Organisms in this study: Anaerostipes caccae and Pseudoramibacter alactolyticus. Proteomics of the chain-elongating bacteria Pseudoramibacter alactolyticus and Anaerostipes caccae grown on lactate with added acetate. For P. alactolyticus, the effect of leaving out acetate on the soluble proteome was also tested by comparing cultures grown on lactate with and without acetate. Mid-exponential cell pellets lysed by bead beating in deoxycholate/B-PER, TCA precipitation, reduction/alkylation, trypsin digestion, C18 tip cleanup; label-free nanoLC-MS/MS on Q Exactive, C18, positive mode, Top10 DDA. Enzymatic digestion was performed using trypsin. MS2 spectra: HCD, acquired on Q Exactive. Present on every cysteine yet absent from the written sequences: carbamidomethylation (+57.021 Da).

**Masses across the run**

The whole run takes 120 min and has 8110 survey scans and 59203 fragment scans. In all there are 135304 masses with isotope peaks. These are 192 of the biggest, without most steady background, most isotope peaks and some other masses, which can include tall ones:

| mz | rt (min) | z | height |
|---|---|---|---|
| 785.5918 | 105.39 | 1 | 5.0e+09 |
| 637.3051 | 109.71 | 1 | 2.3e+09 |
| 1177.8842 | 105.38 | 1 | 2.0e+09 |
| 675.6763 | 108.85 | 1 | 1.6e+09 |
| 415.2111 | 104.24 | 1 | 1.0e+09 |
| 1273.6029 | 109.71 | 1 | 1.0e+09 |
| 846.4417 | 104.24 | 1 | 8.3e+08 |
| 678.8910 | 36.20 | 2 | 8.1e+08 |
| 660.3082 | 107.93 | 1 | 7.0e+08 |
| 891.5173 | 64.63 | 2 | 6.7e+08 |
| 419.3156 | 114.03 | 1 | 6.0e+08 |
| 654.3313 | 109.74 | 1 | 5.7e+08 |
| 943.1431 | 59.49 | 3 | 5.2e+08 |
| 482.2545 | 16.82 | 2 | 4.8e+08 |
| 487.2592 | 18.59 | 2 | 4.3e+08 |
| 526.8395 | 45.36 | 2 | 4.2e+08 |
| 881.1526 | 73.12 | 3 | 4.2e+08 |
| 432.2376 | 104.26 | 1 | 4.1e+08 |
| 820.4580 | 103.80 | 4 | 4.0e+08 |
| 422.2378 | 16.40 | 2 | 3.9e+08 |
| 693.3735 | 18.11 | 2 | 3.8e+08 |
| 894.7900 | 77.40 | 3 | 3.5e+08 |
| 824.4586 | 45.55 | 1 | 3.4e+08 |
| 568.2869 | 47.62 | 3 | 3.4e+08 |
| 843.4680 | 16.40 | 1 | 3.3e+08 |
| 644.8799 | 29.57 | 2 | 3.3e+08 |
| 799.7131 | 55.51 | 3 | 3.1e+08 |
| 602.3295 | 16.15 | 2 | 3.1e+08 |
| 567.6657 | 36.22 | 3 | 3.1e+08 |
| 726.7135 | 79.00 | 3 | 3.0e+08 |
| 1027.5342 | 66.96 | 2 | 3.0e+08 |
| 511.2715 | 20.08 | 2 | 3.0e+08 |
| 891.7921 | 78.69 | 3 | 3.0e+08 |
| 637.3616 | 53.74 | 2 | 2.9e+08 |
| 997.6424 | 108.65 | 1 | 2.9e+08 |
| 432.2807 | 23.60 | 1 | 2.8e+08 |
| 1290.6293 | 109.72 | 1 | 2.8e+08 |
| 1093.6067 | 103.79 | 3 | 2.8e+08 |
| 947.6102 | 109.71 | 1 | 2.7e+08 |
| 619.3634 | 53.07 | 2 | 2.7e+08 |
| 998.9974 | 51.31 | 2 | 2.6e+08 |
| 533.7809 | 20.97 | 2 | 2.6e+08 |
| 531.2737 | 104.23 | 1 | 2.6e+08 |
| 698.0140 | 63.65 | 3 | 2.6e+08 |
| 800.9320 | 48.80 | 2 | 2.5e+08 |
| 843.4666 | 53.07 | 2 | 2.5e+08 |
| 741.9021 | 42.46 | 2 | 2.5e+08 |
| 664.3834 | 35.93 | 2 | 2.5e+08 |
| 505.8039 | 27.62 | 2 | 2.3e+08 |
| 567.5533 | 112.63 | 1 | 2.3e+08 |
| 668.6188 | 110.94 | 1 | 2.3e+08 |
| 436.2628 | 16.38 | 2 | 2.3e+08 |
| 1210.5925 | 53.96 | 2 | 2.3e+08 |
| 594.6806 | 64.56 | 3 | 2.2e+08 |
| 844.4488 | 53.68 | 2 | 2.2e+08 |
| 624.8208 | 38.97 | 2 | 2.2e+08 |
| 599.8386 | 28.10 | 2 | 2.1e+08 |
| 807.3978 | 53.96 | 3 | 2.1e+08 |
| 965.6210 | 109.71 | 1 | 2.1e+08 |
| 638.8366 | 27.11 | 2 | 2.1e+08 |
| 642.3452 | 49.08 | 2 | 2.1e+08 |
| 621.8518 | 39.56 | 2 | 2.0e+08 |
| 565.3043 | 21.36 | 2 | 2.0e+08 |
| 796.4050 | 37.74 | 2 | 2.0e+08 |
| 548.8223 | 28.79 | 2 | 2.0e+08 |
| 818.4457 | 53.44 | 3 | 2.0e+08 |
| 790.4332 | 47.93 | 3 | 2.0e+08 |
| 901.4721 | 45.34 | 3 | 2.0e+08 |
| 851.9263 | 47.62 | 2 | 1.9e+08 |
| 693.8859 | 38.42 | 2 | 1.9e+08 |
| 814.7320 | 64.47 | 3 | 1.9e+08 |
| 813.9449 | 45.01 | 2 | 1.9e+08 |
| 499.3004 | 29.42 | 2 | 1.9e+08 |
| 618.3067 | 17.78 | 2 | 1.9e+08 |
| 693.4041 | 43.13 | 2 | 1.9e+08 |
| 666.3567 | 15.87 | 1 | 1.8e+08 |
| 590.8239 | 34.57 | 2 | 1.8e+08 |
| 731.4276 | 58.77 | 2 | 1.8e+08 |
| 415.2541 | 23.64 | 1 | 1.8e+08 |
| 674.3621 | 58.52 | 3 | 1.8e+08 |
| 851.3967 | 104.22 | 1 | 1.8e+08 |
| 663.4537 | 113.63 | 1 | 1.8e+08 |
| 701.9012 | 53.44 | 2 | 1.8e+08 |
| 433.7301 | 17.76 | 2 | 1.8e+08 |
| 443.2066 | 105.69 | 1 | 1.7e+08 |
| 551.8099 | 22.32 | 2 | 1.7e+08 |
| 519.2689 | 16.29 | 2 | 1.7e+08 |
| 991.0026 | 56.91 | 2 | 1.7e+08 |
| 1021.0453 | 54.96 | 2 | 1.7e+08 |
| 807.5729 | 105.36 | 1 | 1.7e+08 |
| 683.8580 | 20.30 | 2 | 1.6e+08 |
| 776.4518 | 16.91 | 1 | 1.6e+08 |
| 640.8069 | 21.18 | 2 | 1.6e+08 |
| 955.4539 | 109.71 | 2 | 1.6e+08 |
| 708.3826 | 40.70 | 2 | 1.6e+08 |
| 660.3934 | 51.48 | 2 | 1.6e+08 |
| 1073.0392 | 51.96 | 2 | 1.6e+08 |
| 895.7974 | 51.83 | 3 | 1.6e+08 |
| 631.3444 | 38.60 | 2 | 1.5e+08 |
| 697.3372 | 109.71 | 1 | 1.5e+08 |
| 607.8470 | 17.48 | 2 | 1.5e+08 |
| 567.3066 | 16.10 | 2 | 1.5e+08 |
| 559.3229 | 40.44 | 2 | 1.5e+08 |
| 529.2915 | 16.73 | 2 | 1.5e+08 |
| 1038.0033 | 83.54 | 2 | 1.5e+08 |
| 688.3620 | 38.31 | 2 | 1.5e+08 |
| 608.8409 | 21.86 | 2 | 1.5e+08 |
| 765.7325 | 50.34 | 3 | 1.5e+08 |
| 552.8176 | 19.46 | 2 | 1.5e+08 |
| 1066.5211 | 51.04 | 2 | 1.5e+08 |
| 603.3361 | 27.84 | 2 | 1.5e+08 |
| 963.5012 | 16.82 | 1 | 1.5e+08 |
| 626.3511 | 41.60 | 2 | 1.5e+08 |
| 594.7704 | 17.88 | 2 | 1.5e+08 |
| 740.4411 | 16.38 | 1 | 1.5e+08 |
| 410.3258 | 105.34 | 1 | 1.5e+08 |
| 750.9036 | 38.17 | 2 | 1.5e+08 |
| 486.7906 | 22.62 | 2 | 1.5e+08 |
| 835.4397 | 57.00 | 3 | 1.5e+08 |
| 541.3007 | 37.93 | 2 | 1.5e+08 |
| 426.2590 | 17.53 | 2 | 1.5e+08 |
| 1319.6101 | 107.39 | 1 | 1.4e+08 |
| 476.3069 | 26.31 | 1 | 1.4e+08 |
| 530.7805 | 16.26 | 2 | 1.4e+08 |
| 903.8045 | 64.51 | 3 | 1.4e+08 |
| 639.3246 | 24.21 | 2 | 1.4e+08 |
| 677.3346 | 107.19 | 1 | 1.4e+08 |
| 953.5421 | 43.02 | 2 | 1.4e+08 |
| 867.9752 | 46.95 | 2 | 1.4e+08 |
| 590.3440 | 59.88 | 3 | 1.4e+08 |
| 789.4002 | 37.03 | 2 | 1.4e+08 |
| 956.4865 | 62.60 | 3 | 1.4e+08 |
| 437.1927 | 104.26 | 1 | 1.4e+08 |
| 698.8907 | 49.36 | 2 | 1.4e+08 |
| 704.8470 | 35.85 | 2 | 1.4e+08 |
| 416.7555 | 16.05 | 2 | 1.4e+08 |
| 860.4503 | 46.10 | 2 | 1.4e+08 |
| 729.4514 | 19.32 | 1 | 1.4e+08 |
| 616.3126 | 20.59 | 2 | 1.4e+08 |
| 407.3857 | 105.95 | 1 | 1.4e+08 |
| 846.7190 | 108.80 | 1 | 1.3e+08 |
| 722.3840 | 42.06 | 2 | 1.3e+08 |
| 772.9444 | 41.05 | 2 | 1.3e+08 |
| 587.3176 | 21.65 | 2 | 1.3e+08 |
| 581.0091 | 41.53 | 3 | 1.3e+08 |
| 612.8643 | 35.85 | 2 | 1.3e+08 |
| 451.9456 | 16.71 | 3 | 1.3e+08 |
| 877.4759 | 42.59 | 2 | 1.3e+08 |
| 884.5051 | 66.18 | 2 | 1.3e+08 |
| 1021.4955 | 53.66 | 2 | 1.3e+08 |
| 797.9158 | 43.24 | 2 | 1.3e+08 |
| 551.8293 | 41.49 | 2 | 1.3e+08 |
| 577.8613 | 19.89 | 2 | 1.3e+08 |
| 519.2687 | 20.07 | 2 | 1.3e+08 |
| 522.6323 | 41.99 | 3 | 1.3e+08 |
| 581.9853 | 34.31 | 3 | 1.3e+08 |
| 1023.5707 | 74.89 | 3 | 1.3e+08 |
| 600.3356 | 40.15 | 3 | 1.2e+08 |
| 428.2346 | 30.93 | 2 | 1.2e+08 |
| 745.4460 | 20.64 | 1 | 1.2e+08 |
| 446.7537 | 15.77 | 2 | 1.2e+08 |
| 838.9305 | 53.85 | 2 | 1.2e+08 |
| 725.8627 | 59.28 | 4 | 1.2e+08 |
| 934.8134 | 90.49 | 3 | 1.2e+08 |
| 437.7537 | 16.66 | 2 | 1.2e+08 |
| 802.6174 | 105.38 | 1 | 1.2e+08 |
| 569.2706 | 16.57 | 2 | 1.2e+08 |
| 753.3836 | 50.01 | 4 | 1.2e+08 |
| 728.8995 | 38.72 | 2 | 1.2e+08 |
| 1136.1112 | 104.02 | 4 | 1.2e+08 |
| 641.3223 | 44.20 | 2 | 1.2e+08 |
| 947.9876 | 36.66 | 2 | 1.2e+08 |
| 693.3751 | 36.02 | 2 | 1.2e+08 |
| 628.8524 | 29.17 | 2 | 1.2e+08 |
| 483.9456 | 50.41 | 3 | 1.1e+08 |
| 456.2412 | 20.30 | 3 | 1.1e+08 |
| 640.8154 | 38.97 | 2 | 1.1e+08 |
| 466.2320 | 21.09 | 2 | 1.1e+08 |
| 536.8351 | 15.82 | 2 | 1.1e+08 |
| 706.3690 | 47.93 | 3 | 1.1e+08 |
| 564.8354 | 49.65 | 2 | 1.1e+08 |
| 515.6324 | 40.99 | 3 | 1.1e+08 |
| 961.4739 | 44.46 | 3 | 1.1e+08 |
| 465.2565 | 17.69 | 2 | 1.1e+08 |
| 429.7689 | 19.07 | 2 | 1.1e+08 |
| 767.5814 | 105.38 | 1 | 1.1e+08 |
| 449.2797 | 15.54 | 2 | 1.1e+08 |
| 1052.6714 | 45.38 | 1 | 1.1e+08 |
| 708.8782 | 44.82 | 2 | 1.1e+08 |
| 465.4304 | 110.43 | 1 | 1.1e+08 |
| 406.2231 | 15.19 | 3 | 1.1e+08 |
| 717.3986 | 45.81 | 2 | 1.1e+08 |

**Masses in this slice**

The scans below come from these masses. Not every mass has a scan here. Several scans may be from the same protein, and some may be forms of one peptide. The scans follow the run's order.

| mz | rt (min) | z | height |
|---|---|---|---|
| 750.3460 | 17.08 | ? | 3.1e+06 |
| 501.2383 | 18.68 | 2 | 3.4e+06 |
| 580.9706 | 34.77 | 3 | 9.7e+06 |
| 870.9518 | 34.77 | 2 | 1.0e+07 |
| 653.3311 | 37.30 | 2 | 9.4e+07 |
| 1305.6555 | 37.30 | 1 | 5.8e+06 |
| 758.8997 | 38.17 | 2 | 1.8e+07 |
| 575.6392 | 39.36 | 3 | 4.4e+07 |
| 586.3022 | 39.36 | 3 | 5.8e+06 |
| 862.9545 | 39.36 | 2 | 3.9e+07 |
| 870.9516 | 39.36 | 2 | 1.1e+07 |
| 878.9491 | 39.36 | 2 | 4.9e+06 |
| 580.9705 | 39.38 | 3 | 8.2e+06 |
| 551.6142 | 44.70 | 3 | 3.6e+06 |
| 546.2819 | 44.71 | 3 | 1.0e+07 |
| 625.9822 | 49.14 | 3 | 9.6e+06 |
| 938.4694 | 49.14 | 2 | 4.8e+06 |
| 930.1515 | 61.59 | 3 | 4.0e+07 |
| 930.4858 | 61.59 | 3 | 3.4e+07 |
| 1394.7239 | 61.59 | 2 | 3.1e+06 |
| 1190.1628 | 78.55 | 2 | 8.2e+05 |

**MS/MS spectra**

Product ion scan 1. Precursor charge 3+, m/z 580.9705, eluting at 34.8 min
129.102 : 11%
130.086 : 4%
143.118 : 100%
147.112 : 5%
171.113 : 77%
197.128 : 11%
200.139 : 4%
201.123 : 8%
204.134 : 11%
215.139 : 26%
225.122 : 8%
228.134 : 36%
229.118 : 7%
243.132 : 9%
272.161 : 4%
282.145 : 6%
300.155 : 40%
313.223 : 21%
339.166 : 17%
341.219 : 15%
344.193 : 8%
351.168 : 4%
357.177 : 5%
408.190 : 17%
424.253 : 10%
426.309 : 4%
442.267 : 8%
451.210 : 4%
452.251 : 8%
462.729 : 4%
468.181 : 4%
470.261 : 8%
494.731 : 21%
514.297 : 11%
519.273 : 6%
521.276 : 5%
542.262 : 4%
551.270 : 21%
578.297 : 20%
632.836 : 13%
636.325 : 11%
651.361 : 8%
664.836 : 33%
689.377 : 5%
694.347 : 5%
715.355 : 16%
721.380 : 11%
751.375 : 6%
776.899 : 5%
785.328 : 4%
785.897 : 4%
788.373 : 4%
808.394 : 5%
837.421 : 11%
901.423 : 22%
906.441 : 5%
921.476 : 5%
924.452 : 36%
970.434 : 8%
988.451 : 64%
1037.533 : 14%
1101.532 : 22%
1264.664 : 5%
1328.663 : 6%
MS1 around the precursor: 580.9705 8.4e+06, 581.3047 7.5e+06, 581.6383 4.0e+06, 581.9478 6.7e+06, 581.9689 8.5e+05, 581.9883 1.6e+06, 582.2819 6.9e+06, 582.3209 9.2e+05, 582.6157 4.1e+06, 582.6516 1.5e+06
Peptide: AVELGGLISGEHGIGM[+15.9949]GK
Conf.: 99%
Alternative assignments: -
Protein: Putative glycolate oxidase, subunit GlcD (HMP0721_1530, E6MHP5)
Interpreted peaks:
m/z 143.118: a2
m/z 171.113: b2
m/z 988.451: y10
m/z 300.155: b3
m/z 228.134: int LGG
m/z 924.452: y10-CH4SO
m/z 664.836: y14²⁺
m/z 215.139: int EL-CO
m/z 1101.532: y11
m/z 901.423: y9
m/z 551.270: y11²⁺
m/z 494.731: y10²⁺
m/z 578.297: y6
m/z 408.190: y4
m/z 715.355: y7
m/z 341.219: int LGGL
m/z 1037.533: y11-CH4SO
m/z 632.836: y14-CH4SO²⁺
m/z 636.325: y13²⁺
m/z 837.421: y9-CH4SO
m/z 721.380: y15²⁺
m/z 129.102: y1-H2O
m/z 204.134: y2
m/z 514.297: y6-CH4SO
m/z 243.132: int EL
m/z 452.251: b5-H2O
m/z 470.261: b5
m/z 201.123: int IS
m/z 651.361: y7-CH4SO
m/z 225.122: int EL-H2O
m/z 344.193: y4-CH4SO
m/z 442.267: a5
m/z 970.434: y10-H2O
m/z 229.118: int VE
m/z 1328.663: y14
m/z 282.145: b3-H2O
m/z 519.273: y11-CH4SO²⁺
m/z 521.276: y5
m/z 357.177: int ELGG
m/z 147.112: y1
m/z 689.377: y15-CH4SO²⁺
m/z 776.899: y16-H2O²⁺
m/z 1264.664: y14-CH4SO
m/z 130.086: y1-NH3
m/z 462.729: y10-CH4SO²⁺
m/z 542.262: y11-H2O²⁺
m/z 785.897: y16²⁺
m/z 451.210: y9²⁺
m/z 272.161: a3
m/z 351.168: y3

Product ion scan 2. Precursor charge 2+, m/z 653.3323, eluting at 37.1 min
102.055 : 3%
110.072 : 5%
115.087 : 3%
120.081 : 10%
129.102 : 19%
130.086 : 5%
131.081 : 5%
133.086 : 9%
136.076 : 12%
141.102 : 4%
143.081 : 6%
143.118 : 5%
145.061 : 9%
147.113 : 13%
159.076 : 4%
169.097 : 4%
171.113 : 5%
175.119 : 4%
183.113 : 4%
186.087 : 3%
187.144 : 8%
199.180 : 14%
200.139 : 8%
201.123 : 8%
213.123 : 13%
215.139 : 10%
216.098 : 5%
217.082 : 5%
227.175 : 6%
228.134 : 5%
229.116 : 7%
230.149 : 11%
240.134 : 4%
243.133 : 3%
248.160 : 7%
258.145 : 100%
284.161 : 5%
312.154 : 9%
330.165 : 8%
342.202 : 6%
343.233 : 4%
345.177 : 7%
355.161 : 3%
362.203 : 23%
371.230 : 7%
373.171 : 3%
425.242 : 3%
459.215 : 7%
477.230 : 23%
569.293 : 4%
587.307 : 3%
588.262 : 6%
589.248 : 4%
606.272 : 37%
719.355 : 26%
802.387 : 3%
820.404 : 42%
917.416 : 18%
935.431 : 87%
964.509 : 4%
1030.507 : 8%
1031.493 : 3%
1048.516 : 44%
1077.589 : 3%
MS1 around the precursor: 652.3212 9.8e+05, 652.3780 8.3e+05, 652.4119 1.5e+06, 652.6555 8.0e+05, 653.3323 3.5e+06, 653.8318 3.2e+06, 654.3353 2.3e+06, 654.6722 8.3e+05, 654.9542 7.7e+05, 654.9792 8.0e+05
Peptide: SGLLDTIEDNTK
Conf.: 99%
Alternative assignments: -
Protein: Putative glycolate oxidase, subunit GlcD (HMP0721_1530, E6MHP5)
Interpreted peaks:
m/z 258.145: b3
m/z 935.431: y8
m/z 1048.516: y9
m/z 820.404: y7
m/z 606.272: y5
m/z 719.355: y6
m/z 477.230: y4
m/z 362.203: y3
m/z 129.102: y1-H2O
m/z 917.416: y8-H2O
m/z 199.180: int LL-CO
m/z 147.113: y1
m/z 230.149: a3
m/z 215.139: int TI
m/z 145.061: b2
m/z 312.154: int LDT-H2O
m/z 1030.507: y9-H2O
m/z 187.144: int TI-CO
m/z 330.165: int LDT
m/z 248.160: y2
m/z 459.215: y4-H2O
m/z 345.177: y3-NH3
m/z 371.230: b4
m/z 342.202: int LLD
m/z 588.262: y5-H2O
m/z 227.175: int LL
m/z 143.118: int GL-CO
m/z 217.082: int DT
m/z 216.098: int NT
m/z 171.113: int GL
m/z 130.086: y1-NH3
m/z 589.248: y5-NH3
m/z 343.233: a4
m/z 569.293: b6-H2O
m/z 240.134: b3-H2O
m/z 243.133: int IE
m/z 1031.493: y9-NH3
m/z 587.307: b6
m/z 102.055: immonium E
m/z 802.387: y7-H2O

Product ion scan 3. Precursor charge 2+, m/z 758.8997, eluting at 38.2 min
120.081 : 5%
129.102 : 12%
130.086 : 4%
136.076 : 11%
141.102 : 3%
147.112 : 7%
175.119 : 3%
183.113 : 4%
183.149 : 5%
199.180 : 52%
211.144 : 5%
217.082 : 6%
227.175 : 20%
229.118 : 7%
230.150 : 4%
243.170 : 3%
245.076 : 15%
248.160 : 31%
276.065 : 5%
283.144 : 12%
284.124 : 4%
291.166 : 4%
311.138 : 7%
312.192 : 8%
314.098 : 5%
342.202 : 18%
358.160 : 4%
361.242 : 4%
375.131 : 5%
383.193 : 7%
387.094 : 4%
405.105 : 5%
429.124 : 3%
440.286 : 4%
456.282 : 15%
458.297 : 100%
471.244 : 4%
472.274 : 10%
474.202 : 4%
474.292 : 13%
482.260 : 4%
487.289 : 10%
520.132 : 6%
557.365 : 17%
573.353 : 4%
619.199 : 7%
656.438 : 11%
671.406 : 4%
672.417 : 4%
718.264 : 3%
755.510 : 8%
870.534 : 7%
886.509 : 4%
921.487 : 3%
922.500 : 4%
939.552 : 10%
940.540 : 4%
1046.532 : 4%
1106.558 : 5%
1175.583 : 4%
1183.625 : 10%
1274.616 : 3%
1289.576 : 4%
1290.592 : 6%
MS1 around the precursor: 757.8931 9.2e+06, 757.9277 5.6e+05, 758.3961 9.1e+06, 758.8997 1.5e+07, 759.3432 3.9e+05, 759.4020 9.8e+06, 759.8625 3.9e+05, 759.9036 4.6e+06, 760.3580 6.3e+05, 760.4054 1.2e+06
Peptide: no reliable match

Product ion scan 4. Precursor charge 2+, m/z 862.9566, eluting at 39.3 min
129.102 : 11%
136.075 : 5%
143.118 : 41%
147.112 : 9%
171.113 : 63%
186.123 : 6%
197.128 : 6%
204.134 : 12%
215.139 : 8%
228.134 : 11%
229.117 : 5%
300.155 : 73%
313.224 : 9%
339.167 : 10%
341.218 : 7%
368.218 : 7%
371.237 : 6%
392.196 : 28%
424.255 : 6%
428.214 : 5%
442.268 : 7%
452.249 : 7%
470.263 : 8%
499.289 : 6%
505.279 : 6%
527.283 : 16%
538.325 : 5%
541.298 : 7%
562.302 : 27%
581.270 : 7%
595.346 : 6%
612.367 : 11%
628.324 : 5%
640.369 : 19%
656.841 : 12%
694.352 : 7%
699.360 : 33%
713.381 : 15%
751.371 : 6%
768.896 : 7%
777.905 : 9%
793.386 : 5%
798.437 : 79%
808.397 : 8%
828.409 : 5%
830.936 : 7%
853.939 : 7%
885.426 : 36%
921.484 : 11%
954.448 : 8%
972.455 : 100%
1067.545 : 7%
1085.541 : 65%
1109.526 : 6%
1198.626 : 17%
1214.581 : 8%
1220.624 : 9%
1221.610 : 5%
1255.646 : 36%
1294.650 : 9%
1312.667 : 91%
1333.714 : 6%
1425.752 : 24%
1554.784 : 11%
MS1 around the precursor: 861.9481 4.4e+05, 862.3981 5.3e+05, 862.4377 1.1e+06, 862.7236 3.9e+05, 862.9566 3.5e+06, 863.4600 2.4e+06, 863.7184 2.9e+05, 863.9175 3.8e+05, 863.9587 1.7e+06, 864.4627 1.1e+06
Compared with scan 1, the neutral mass is about 15.99 Da lighter. Recurring here: scan 1's b2, b3, b5, y1 and y2. Shifted by that mass: scan 1's y4 to 392.196, y5 to 505.279, y6 to 562.302, y7 to 699.360, y9 to 885.426.
Peptide: AVELGGLISGEHGIGMGK
Conf.: 99%
Alternative assignments: -
Protein: Putative glycolate oxidase, subunit GlcD (HMP0721_1530, E6MHP5)
Interpreted peaks:
m/z 972.455: y10
m/z 1312.667: y14
m/z 300.155: b3
m/z 1085.541: y11
m/z 171.113: b2
m/z 143.118: a2
m/z 1255.646: y13
m/z 885.426: y9
m/z 699.360: y7
m/z 392.196: y4
m/z 562.302: y6
m/z 1425.752: y15
m/z 640.369: b7
m/z 1198.626: y12
m/z 527.283: b6
m/z 713.381: y15²⁺
m/z 656.841: y14²⁺
m/z 204.134: y2
m/z 228.134: int LGG
m/z 129.102: y1-H2O
m/z 1554.784: y16
m/z 147.112: y1
m/z 1294.650: y14-H2O
m/z 777.905: y16²⁺
m/z 1220.624: b13
m/z 470.263: b5
m/z 954.448: y10-H2O
m/z 768.896: y16-H2O²⁺
m/z 452.249: b5-H2O
m/z 1067.545: y11-H2O
m/z 341.218: int LGGL
m/z 853.939: precursor-H2O²⁺
m/z 442.268: a5
m/z 186.123: y2-H2O
m/z 499.289: a6
m/z 505.279: y5
m/z 1333.714: b14
m/z 828.409: y8
m/z 628.324: y13²⁺
m/z 229.117: int VE

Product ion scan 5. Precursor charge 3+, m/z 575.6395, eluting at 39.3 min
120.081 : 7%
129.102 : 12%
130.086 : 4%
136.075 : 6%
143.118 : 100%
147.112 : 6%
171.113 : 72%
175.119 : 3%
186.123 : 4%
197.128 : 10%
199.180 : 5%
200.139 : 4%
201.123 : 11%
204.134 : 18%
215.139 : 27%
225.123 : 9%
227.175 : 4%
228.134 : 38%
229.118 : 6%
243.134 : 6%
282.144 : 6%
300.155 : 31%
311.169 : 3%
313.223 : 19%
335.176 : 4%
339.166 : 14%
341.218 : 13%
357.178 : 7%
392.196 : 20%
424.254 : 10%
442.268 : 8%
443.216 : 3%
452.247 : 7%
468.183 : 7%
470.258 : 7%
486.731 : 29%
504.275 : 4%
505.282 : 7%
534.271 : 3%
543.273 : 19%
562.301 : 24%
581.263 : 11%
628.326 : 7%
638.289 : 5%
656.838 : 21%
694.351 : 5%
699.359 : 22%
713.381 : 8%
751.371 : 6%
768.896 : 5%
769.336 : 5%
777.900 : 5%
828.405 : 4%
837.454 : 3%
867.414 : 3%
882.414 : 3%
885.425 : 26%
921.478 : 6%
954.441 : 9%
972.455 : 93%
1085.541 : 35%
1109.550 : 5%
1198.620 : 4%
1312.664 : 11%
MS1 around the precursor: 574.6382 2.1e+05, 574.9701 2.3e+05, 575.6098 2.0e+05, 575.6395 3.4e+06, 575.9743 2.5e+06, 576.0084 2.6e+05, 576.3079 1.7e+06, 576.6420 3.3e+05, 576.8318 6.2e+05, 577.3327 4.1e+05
The same neutral mass as scan 4, in a different charge state and at about the same time. The peaks in common include that scan's y10, y11, y12, y13²⁺, y14, y14²⁺, y15²⁺ and y16²⁺.
Peptide: AVELGGLISGEHGIGMGK
Conf.: 99%
Alternative assignments: -
Protein: Putative glycolate oxidase, subunit GlcD (HMP0721_1530, E6MHP5)
Interpreted peaks:
m/z 143.118: a2
m/z 972.455: y10
m/z 171.113: b2
m/z 228.134: int LGG
m/z 1085.541: y11
m/z 300.155: b3
m/z 486.731: y10²⁺
m/z 215.139: int EL-CO
m/z 885.425: y9
m/z 562.301: y6
m/z 699.359: y7
m/z 656.838: y14²⁺
m/z 392.196: y4
m/z 543.273: y11²⁺
m/z 204.134: y2
m/z 341.218: int LGGL
m/z 129.102: y1-H2O
m/z 201.123: int IS
m/z 1312.664: y14
m/z 954.441: y10-H2O
m/z 225.123: int EL-H2O
m/z 713.381: y15²⁺
m/z 442.268: a5
m/z 357.178: int ELGG
m/z 452.247: b5-H2O
m/z 628.326: y13²⁺
m/z 505.282: y5
m/z 470.258: b5
m/z 243.134: int EL
m/z 147.112: y1
m/z 282.144: b3-H2O
m/z 229.118: int VE
m/z 199.180: int LI-CO
m/z 768.896: y16-H2O²⁺
m/z 777.900: y16²⁺
m/z 186.123: y2-H2O
m/z 130.086: y1-NH3
m/z 335.176: y3
m/z 828.405: y8
m/z 227.175: int LI
m/z 1198.620: y12
m/z 534.271: y11-H2O²⁺
m/z 867.414: y9-H2O
m/z 443.216: y9²⁺

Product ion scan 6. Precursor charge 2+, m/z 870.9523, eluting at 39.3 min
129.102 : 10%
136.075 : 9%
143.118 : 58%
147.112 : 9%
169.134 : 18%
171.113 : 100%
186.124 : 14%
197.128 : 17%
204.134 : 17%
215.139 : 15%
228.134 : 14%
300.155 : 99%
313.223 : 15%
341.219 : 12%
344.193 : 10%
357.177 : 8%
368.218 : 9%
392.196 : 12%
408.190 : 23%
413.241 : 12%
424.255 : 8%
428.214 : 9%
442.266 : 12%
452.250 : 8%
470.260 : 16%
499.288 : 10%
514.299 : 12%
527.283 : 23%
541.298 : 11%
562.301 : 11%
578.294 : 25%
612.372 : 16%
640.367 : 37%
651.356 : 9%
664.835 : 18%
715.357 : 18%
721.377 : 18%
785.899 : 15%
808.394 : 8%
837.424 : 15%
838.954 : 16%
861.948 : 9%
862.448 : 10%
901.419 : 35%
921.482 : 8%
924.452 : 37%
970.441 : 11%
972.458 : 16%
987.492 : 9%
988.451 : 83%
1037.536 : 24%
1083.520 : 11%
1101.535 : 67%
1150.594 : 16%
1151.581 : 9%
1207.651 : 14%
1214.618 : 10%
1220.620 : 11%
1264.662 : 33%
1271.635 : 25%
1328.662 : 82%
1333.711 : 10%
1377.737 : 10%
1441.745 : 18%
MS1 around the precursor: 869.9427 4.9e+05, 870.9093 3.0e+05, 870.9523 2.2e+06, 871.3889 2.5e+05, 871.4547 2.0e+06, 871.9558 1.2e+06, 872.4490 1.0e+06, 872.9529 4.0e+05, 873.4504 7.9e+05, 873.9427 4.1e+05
Same neutral mass as scan 1, at another charge, but 5 min later. The peaks in common include scan 1's y7, y9, y10, y11, y14, y14²⁺, y15²⁺ and y16²⁺.
Peptide: AVELGGLISGEHGIGM[+15.9949]GK
Conf.: 99%
Alternative assignments: -
Protein: Putative glycolate oxidase, subunit GlcD (HMP0721_1530, E6MHP5)
Interpreted peaks:
m/z 171.113: b2
m/z 300.155: b3
m/z 988.451: y10
m/z 1328.662: y14
m/z 1101.535: y11
m/z 143.118: a2
m/z 924.452: y10-CH4SO
m/z 640.367: b7
m/z 901.419: y9
m/z 1264.662: y14-CH4SO
m/z 1271.635: y13
m/z 578.294: y6
m/z 1037.536: y11-CH4SO
m/z 527.283: b6
m/z 408.190: y4
m/z 715.357: y7
m/z 1441.745: y15
m/z 664.835: y14²⁺
m/z 721.377: y15²⁺
m/z 204.134: y2
m/z 470.260: b5
m/z 838.954: precursor-CH4SO²⁺
m/z 612.372: a7
m/z 837.424: y9-CH4SO
m/z 785.899: y16²⁺
m/z 186.124: y2-H2O
m/z 228.134: int LGG
m/z 341.219: int LGGL
m/z 442.266: a5
m/z 413.241: b4
m/z 514.299: y6-CH4SO
m/z 1220.620: b13
m/z 1083.520: y11-H2O
m/z 970.441: y10-H2O
m/z 1214.618: y12
m/z 862.448: precursor-H2O²⁺ M+1
m/z 1333.711: b14
m/z 344.193: y4-CH4SO
m/z 129.102: y1-H2O
m/z 499.288: a6
m/z 651.356: y7-CH4SO
m/z 861.948: precursor-H2O²⁺
m/z 147.112: y1
m/z 452.250: b5-H2O
m/z 357.177: int ELGG

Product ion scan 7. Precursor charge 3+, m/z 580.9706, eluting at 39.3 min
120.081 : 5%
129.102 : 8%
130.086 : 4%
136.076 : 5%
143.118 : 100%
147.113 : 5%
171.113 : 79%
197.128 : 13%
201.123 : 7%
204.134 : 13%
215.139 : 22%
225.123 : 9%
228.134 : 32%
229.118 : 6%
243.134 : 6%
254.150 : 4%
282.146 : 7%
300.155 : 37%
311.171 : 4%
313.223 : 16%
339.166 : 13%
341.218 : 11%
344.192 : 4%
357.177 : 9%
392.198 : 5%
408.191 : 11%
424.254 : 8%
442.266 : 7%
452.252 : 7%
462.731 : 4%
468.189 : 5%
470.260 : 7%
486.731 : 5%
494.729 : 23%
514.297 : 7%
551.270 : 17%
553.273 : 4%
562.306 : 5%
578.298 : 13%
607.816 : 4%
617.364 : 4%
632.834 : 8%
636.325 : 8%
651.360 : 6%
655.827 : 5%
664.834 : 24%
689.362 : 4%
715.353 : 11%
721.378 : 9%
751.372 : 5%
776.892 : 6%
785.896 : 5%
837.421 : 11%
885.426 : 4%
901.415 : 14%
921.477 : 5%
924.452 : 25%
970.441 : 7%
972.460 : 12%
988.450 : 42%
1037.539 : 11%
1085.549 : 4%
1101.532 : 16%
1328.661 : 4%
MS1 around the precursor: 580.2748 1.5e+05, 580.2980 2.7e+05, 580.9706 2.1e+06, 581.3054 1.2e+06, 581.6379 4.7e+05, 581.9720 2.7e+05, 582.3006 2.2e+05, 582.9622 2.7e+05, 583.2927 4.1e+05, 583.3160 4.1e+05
The same neutral mass as scan 6, at another charge and at about the same time. The peaks in common include that scan's y7, y9, y10, y11, y14, y14²⁺, y15²⁺ and y16²⁺.
Peptide: AVELGGLISGEHGIGM[+15.9949]GK
Conf.: 99%
Alternative assignments: -
Protein: Putative glycolate oxidase, subunit GlcD (HMP0721_1530, E6MHP5)
Interpreted peaks:
m/z 143.118: a2
m/z 171.113: b2
m/z 988.450: y10
m/z 300.155: b3
m/z 228.134: int LGG
m/z 924.452: y10-CH4SO
m/z 664.834: y14²⁺
m/z 494.729: y10²⁺
m/z 215.139: int EL-CO
m/z 551.270: y11²⁺
m/z 1101.532: y11
m/z 901.415: y9
m/z 204.134: y2
m/z 578.298: y6
m/z 715.353: y7
m/z 837.421: y9-CH4SO
m/z 408.191: y4
m/z 341.218: int LGGL
m/z 1037.539: y11-CH4SO
m/z 721.378: y15²⁺
m/z 225.123: int EL-H2O
m/z 357.177: int ELGG
m/z 636.325: y13²⁺
m/z 129.102: y1-H2O
m/z 632.834: y14-CH4SO²⁺
m/z 452.252: b5-H2O
m/z 514.297: y6-CH4SO
m/z 970.441: y10-H2O
m/z 442.266: a5
m/z 201.123: int IS
m/z 282.146: b3-H2O
m/z 470.260: b5
m/z 243.134: int EL
m/z 651.360: y7-CH4SO
m/z 229.118: int VE
m/z 776.892: y16-H2O²⁺
m/z 785.896: y16²⁺
m/z 655.827: y14-H2O²⁺
m/z 147.113: y1
m/z 607.816: y12²⁺
m/z 462.731: y10-CH4SO²⁺
m/z 344.192: y4-CH4SO
m/z 1328.661: y14
m/z 130.086: y1-NH3

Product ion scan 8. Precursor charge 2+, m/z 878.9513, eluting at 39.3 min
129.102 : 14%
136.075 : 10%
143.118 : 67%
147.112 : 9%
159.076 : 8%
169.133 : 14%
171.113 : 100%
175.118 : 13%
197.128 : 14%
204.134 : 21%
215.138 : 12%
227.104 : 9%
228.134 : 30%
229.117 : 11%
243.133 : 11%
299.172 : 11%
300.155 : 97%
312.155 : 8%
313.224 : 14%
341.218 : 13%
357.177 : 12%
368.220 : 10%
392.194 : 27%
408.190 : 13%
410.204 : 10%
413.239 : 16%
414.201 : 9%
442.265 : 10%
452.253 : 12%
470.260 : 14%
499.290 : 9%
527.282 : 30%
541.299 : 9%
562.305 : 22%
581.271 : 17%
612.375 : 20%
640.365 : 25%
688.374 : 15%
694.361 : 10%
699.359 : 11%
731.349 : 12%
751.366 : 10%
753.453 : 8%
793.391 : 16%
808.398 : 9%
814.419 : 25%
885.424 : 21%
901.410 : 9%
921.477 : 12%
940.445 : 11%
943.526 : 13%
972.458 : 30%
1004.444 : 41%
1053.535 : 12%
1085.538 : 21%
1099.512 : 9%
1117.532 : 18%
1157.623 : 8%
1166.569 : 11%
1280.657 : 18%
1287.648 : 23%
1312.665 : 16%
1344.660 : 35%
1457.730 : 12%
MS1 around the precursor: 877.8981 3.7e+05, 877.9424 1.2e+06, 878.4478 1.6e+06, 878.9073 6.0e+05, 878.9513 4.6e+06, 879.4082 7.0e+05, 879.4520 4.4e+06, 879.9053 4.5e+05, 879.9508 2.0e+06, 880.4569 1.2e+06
Compared with scan 6, the neutral mass is about 16.00 Da heavier. The peaks in common include scan 6's b3, b4, b5, b6, b7, y1, y2 and y4. Shifted by that mass: scan 6's y7 to 731.349, y10 to 1004.444, y11 to 1117.532, y14 to 1344.660, y15 to 1457.730.
Peptide: AVELGGLISGEH[+15.9949]GIGM[+15.9949]GK
Conf.: 70%
Alternative assignments: something unlisted - 30%
Protein: Putative glycolate oxidase, subunit GlcD (HMP0721_1530, E6MHP5), if the peptide is right
Interpreted peaks:
m/z 171.113: b2
m/z 300.155: b3
m/z 143.118: a2
m/z 1004.444: y10
m/z 1344.660: y14
m/z 228.134: int LGG
m/z 527.282: b6
m/z 640.365: b7
m/z 204.134: y2
m/z 612.375: a7
m/z 1117.532: y11
m/z 1280.657: y14-CH4SO
m/z 413.239: b4
m/z 470.260: b5
m/z 129.102: y1-H2O
m/z 408.190: y4
m/z 341.218: int LGGL
m/z 731.349: y7
m/z 215.138: int EL-CO
m/z 1457.730: y15
m/z 452.253: b5-H2O
m/z 357.177: int ELGG
m/z 1053.535: y11-CH4SO
m/z 940.445: y10-CH4SO
m/z 243.133: int EL
m/z 229.117: int VE
m/z 442.265: a5
m/z 1099.512: y11-H2O
m/z 147.112: y1
m/z 499.290: a6
m/z 753.453: b8

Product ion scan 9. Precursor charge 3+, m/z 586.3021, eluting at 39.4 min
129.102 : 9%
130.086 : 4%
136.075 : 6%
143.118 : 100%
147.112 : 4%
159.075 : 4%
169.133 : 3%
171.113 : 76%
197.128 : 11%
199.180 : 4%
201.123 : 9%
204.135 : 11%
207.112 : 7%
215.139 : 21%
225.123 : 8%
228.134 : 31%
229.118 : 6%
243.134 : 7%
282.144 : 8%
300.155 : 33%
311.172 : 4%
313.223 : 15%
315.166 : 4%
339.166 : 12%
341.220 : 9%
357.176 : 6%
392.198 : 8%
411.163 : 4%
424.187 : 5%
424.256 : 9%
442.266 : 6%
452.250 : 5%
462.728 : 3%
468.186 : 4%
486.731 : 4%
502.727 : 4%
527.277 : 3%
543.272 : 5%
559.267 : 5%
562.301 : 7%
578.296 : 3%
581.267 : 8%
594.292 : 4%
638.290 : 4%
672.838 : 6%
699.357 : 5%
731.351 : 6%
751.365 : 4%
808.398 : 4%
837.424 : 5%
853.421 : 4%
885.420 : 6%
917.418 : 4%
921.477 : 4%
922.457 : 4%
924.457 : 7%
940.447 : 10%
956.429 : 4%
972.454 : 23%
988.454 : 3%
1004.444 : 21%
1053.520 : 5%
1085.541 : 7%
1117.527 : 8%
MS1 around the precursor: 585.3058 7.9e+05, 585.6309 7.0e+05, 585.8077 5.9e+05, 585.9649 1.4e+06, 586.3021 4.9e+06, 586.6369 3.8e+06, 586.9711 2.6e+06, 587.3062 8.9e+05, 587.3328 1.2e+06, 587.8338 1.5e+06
Against scan 4, this peptide measures about 31.99 Da heavier. The peaks in common include that scan's b2, b3, b6, y1 and y2. Shifted by that mass: that scan's y4 to 424.187, y6 to 594.292, y7 to 731.351, y9 to 917.418, y10 to 1004.444.
Peptide: AVELGGLISGEHGIGM[+31.9898]GK
Conf.: 75%
Alternative assignments: something unlisted - 25%
Protein: Putative glycolate oxidase, subunit GlcD (HMP0721_1530, E6MHP5), if the peptide is right
Interpreted peaks:
m/z 143.118: a2
m/z 171.113: b2
m/z 300.155: b3
m/z 228.134: int LGG
m/z 1004.444: y10
m/z 215.139: int EL-CO
m/z 204.135: y2
m/z 341.220: int LGGL
m/z 201.123: int IS
m/z 129.102: y1-H2O
m/z 1117.527: y11
m/z 225.123: int EL-H2O
m/z 282.144: b3-H2O
m/z 243.134: int EL
m/z 229.118: int VE
m/z 357.176: int ELGG
m/z 731.351: y7
m/z 672.838: y14²⁺
m/z 452.250: b5-H2O
m/z 559.267: y11²⁺
m/z 424.187: y4
m/z 917.418: y9
m/z 502.727: y10²⁺
m/z 147.112: y1
m/z 411.163: int SGEH
m/z 594.292: y6
m/z 130.086: y1-NH3
m/z 527.277: b6

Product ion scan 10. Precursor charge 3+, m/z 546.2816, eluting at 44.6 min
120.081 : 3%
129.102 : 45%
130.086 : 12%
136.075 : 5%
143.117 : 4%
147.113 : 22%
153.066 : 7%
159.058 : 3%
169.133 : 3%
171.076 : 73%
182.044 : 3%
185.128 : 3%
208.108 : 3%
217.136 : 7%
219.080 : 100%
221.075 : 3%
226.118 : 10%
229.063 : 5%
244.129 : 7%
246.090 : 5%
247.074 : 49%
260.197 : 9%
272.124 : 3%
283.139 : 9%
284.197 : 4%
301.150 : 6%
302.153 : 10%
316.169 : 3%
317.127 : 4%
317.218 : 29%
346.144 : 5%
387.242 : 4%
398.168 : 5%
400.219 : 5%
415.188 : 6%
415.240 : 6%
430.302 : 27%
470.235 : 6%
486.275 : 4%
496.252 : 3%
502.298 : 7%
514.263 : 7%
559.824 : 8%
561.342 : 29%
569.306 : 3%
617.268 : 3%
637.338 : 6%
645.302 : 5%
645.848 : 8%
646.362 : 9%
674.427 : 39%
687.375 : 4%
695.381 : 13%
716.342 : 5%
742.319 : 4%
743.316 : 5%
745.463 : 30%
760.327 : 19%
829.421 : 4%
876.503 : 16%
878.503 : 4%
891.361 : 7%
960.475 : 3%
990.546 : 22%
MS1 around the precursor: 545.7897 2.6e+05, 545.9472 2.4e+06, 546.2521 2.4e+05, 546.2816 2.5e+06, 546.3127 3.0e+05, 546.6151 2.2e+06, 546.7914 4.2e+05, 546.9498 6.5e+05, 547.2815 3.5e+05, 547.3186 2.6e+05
Peptide: DMVGDKNMALMLGIK at M+1
Conf.: 99%
Alternative assignments: -
Protein: Putative glycolate oxidase, subunit GlcD (HMP0721_1530, E6MHP5)
Interpreted peaks:
m/z 219.080: a2
m/z 247.074: b2
m/z 129.102: y1-H2O
m/z 674.427: y6
m/z 745.463: y7
m/z 561.342: y5
m/z 317.218: y3
m/z 430.302: y4
m/z 147.113: y1
m/z 990.546: y9
m/z 760.327: b7
m/z 876.503: y8
m/z 695.381: y13²⁺
m/z 130.086: y1-NH3
m/z 302.153: int MLG
m/z 260.197: y2
m/z 645.848: y12²⁺
m/z 559.824: y10²⁺
m/z 891.361: b8
m/z 244.129: int DK
m/z 637.338: y12-NH3²⁺
m/z 301.150: int GDK
m/z 400.219: int VGDK
m/z 229.063: b2-H2O
m/z 246.090: int NM
m/z 743.316: b7-H2O M+1
m/z 346.144: b3
m/z 742.319: b7-H2O
m/z 317.127: int NMA
m/z 284.197: int LGI
m/z 316.169: int MAL
m/z 185.128: int AL
m/z 272.124: int VGD

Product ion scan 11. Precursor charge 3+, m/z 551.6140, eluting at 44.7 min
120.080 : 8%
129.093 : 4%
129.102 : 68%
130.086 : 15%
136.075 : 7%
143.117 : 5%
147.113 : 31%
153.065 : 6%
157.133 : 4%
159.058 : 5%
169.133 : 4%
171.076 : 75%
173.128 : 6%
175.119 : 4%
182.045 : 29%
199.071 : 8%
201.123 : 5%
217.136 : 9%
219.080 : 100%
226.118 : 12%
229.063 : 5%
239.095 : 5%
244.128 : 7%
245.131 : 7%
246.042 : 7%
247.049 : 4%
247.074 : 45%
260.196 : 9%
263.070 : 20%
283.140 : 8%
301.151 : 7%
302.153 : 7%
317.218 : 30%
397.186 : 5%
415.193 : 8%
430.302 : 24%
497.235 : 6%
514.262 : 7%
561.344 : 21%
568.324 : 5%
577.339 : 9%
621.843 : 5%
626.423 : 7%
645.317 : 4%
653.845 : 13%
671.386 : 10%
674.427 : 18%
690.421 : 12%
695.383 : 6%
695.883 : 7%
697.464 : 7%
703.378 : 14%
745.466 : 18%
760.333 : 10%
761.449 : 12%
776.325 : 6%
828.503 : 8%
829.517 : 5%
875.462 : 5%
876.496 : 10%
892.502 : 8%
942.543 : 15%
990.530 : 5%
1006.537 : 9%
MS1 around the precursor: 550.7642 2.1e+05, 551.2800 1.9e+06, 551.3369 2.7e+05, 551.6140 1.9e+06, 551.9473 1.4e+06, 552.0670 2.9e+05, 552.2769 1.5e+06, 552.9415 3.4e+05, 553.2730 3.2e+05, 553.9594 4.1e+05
Peptide: DMVGDKNM[+15.9949]ALMLGIK at M+1
Conf.: 90%
Alternative assignments: -
Protein: Putative glycolate oxidase, subunit GlcD (HMP0721_1530, E6MHP5)
Interpreted peaks:
m/z 219.080: a2
m/z 129.102: y1-H2O
m/z 247.074: b2
m/z 147.113: y1
m/z 317.218: y3
m/z 430.302: y4
m/z 561.344: y5
m/z 674.427: y6
m/z 745.466: y7
m/z 130.086: y1-NH3
m/z 942.543: y9-CH4SO
m/z 703.378: y13²⁺
m/z 653.845: y12²⁺
m/z 760.333: b7
m/z 671.386: y13-CH4SO²⁺
m/z 260.196: y2
m/z 217.136: int LM-CO
m/z 1006.537: y9
m/z 892.502: y8
m/z 415.193: int GDKN
m/z 828.503: y8-CH4SO
m/z 245.131: int LM
m/z 244.128: int DK
m/z 302.153: int MLG
m/z 301.151: int GDK
m/z 875.462: y8-NH3
m/z 229.063: b2-H2O
m/z 621.843: y12-CH4SO²⁺

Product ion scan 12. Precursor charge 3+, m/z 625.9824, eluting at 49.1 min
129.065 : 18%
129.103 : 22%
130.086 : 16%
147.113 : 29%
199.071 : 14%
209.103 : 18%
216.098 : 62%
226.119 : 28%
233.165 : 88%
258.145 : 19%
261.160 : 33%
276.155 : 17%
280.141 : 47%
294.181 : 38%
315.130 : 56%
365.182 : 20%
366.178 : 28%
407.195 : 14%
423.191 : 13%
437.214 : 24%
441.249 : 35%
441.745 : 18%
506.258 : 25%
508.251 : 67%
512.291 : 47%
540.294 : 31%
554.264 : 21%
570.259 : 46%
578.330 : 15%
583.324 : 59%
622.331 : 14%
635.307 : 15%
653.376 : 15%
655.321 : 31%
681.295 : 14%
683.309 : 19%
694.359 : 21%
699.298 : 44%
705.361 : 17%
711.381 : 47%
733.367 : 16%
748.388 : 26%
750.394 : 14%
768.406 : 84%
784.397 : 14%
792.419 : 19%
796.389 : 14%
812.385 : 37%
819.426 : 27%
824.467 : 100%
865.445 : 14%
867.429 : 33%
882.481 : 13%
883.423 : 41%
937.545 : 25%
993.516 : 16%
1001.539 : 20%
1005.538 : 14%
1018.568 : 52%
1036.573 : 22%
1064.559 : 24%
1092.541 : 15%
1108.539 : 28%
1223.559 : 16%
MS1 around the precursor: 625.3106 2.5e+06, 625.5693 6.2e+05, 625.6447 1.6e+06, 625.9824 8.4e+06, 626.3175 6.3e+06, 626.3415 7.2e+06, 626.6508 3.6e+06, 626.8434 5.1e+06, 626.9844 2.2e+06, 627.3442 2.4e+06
Peptide: LFAAHLDPQALEFM[+15.9949]EK
Conf.: 99%
Alternative assignments: -
Protein: Putative glycolate oxidase, subunit GlcD (HMP0721_1530, E6MHP5)
Interpreted peaks:
m/z 233.165: a2
m/z 768.406: b7
m/z 280.141: int AAH
m/z 570.259: y4
m/z 699.298: y5
m/z 883.423: y7
m/z 812.385: y6
m/z 261.160: b2
m/z 540.294: b5
m/z 147.113: y1
m/z 366.178: int HLD
m/z 1108.539: y9
m/z 819.426: y7-CH4SO
m/z 748.388: y6-CH4SO
m/z 506.258: y4-CH4SO
m/z 437.214: int AHLD
m/z 1064.559: b10
m/z 129.103: y1-H2O
m/z 258.145: y2-H2O
m/z 276.155: y2
m/z 1223.559: y10
m/z 993.516: b9
m/z 130.086: y1-NH3
m/z 635.307: y5-CH4SO
m/z 653.376: b6
m/z 681.295: y5-H2O
m/z 750.394: b7-H2O
m/z 423.191: y3

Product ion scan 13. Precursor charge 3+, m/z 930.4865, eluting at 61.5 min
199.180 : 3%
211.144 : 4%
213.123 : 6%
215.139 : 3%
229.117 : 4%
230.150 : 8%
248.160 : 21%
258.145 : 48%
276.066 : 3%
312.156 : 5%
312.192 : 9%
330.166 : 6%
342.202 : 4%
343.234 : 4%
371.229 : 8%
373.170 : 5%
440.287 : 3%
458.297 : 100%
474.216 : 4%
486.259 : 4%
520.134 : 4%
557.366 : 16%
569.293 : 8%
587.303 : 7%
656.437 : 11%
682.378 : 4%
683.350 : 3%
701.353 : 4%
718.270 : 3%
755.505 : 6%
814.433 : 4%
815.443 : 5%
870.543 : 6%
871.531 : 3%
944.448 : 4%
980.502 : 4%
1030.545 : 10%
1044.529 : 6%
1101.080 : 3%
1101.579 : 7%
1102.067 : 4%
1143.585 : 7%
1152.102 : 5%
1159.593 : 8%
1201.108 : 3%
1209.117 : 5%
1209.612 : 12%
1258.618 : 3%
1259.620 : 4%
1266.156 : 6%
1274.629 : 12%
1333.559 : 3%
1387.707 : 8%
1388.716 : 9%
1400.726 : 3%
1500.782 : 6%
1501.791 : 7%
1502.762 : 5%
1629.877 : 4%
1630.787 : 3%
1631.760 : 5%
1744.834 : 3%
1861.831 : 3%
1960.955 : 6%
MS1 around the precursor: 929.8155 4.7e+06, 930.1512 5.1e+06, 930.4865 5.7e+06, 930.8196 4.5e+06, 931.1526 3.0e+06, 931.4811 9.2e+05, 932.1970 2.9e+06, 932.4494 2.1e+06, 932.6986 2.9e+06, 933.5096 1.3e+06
Peptide: SGLLDTIEDNTKLLDECDVVVPITK at M+2
Conf.: 85%
Alternative assignments: SGLLDTIEDN[+0.9840]TKLLDECDVVVPITK at M+1 - 10%
Protein: Putative glycolate oxidase, subunit GlcD (HMP0721_1530, E6MHP5)
Interpreted peaks, assuming the first:
m/z 458.297: y4
m/z 258.145: b3
m/z 248.160: y2
m/z 557.366: y5
m/z 1274.629: y11
m/z 1209.612: y21²⁺ M+1
m/z 656.437: y6
m/z 1030.545: y9
m/z 1388.716: y12 M+1
m/z 312.192: int PIT
m/z 371.229: b4
m/z 230.150: a3
m/z 1159.593: y10
m/z 1387.707: y12
m/z 569.293: b6-H2O
m/z 1101.579: y19²⁺ M+1
m/z 1501.791: y13 M+1
m/z 587.303: b6
m/z 1044.529: y18²⁺
m/z 870.543: y8
m/z 330.166: int LDT
m/z 755.505: y7
m/z 1500.782: y13
m/z 1209.117: y21²⁺
m/z 312.156: int LDT-H2O
m/z 486.259: b5
m/z 343.234: y3-H2O
m/z 520.134: int DECD
m/z 211.144: int PI
m/z 342.202: int LLD
m/z 682.378: b7-H2O
m/z 229.117: int LD
m/z 944.448: b9
m/z 215.139: int TI
m/z 440.287: y4-H2O
m/z 276.066: int CD
m/z 1400.726: b13
m/z 1101.080: y19²⁺

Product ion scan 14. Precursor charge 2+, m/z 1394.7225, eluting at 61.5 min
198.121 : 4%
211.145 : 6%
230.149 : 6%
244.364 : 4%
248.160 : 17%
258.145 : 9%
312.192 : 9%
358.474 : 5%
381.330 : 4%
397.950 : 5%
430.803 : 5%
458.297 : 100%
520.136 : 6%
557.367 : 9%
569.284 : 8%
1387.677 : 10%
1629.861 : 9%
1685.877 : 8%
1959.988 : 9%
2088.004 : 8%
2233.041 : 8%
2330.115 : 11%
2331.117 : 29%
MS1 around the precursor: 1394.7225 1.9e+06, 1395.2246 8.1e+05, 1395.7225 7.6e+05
Peptide: SGLLDTIEDNTKLLDECDVVVPITK at M+1
Conf.: 35%
Alternative assignments: SGLLDTIEDN[+0.9840]TKLLDECDVVVPITK - 25%; something unlisted - 40%
Protein: Putative glycolate oxidase, subunit GlcD (HMP0721_1530, E6MHP5), if the peptide is right
Interpreted peaks, assuming the first:
m/z 458.297: y4
m/z 248.160: y2
m/z 258.145: b3
m/z 557.367: y5
m/z 312.192: int PIT
m/z 230.149: a3
m/z 211.145: int PI
m/z 520.136: int DECD

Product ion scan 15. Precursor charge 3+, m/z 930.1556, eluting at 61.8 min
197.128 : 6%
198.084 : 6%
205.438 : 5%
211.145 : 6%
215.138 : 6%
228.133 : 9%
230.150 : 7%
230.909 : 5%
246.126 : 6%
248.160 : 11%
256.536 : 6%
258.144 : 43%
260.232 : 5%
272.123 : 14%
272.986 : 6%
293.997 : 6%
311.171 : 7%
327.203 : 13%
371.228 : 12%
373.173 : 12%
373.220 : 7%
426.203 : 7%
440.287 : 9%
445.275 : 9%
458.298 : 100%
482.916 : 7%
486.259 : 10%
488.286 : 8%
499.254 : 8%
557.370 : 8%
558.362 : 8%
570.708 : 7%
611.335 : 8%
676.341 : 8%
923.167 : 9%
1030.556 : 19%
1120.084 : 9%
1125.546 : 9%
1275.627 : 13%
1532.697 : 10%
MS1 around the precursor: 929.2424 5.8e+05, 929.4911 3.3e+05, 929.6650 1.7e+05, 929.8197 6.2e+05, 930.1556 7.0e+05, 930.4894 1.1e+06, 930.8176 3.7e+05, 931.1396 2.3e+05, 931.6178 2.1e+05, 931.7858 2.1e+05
Peptide: SGLLDTIEDNTKLLDECDVVVPITK at M+1
Conf.: 85%
Alternative assignments: something unlisted - 15%
Protein: Putative glycolate oxidase, subunit GlcD (HMP0721_1530, E6MHP5)
Interpreted peaks:
m/z 458.298: y4
m/z 258.144: b3
m/z 1030.556: y9
m/z 371.228: b4
m/z 248.160: y2
m/z 486.259: b5
m/z 440.287: y4-H2O
m/z 557.370: y5
m/z 230.150: a3
m/z 211.145: int PI
m/z 215.138: int TI
m/z 197.128: int VP

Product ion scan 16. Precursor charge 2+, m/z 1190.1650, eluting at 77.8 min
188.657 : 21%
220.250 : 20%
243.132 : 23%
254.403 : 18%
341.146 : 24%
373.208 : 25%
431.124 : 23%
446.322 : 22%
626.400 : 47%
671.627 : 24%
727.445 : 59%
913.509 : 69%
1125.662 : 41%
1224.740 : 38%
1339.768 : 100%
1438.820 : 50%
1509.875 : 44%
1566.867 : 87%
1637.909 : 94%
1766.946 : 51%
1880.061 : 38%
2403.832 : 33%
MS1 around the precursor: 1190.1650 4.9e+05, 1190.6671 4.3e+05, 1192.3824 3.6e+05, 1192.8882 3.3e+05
Peptide: ASEIVLEAGAVDVLVADTPQLLR
Conf.: 99%
Alternative assignments: -
Protein: Putative glycolate oxidase, subunit GlcD (HMP0721_1530, E6MHP5)
Interpreted peaks:
m/z 1339.768: y12
m/z 1637.909: y16
m/z 1566.867: y15
m/z 913.509: y8
m/z 727.445: y6
m/z 1766.946: y17
m/z 1438.820: y13
m/z 626.400: y5
m/z 1509.875: y14
m/z 1125.662: y10
m/z 1224.740: y11
m/z 1880.061: y18
m/z 243.132: int EI

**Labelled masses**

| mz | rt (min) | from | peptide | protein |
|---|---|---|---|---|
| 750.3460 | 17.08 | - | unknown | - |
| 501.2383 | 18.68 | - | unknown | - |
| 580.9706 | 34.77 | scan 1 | AVELGGLISGEHGIGM[+15.9949]GK | Putative glycolate oxidase, subunit GlcD (E6MHP5) |
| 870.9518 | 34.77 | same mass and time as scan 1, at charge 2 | AVELGGLISGEHGIGM[+15.9949]GK | Putative glycolate oxidase, subunit GlcD (E6MHP5) |
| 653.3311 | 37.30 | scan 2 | SGLLDTIEDNTK | Putative glycolate oxidase, subunit GlcD (E6MHP5) |
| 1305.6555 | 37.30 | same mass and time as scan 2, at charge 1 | SGLLDTIEDNTK | Putative glycolate oxidase, subunit GlcD (E6MHP5) |
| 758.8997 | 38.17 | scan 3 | unknown | - |
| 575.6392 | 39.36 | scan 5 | AVELGGLISGEHGIGMGK | Putative glycolate oxidase, subunit GlcD (E6MHP5) |
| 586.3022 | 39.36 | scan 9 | AVELGGLISGEHGIGM[+31.9898]GK (uncertain) | Putative glycolate oxidase, subunit GlcD (E6MHP5), if the peptide is right |
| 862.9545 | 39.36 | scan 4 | AVELGGLISGEHGIGMGK | Putative glycolate oxidase, subunit GlcD (E6MHP5) |
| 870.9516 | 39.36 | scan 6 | AVELGGLISGEHGIGM[+15.9949]GK | Putative glycolate oxidase, subunit GlcD (E6MHP5) |
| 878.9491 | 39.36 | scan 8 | AVELGGLISGEH[+15.9949]GIGM[+15.9949]GK (uncertain) | Putative glycolate oxidase, subunit GlcD (E6MHP5), if the peptide is right |
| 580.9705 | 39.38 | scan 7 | AVELGGLISGEHGIGM[+15.9949]GK | Putative glycolate oxidase, subunit GlcD (E6MHP5) |
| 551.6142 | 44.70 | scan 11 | DMVGDKNM[+15.9949]ALMLGIK at M+1 | Putative glycolate oxidase, subunit GlcD (E6MHP5) |
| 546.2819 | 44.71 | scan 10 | DMVGDKNMALMLGIK at M+1 | Putative glycolate oxidase, subunit GlcD (E6MHP5) |
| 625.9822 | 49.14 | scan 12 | LFAAHLDPQALEFM[+15.9949]EK | Putative glycolate oxidase, subunit GlcD (E6MHP5) |
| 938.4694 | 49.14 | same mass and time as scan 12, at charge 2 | LFAAHLDPQALEFM[+15.9949]EK | Putative glycolate oxidase, subunit GlcD (E6MHP5) |
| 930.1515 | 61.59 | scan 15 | SGLLDTIEDNTKLLDECDVVVPITK at M+1 | Putative glycolate oxidase, subunit GlcD (E6MHP5) |
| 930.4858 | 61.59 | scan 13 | SGLLDTIEDNTKLLDECDVVVPITK at M+2 | Putative glycolate oxidase, subunit GlcD (E6MHP5) |
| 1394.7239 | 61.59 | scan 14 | SGLLDTIEDNTKLLDECDVVVPITK at M+1 (only a guess) | Putative glycolate oxidase, subunit GlcD (E6MHP5), if the peptide is right |
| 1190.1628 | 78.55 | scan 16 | ASEIVLEAGAVDVLVADTPQLLR | Putative glycolate oxidase, subunit GlcD (E6MHP5) |

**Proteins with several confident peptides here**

- Scans 1, 2, 4, 5, 6, 7, 10, 11, 12, 13, 15 and 16: 6 peptides of Putative glycolate oxidase, subunit GlcD (HMP0721_1530, E6MHP5). These scans cover residues 246-261, 308-330, 337-361, 420-437 and 443-457 of its 478 residues. Scans 8, 9 and 14 may belong here too.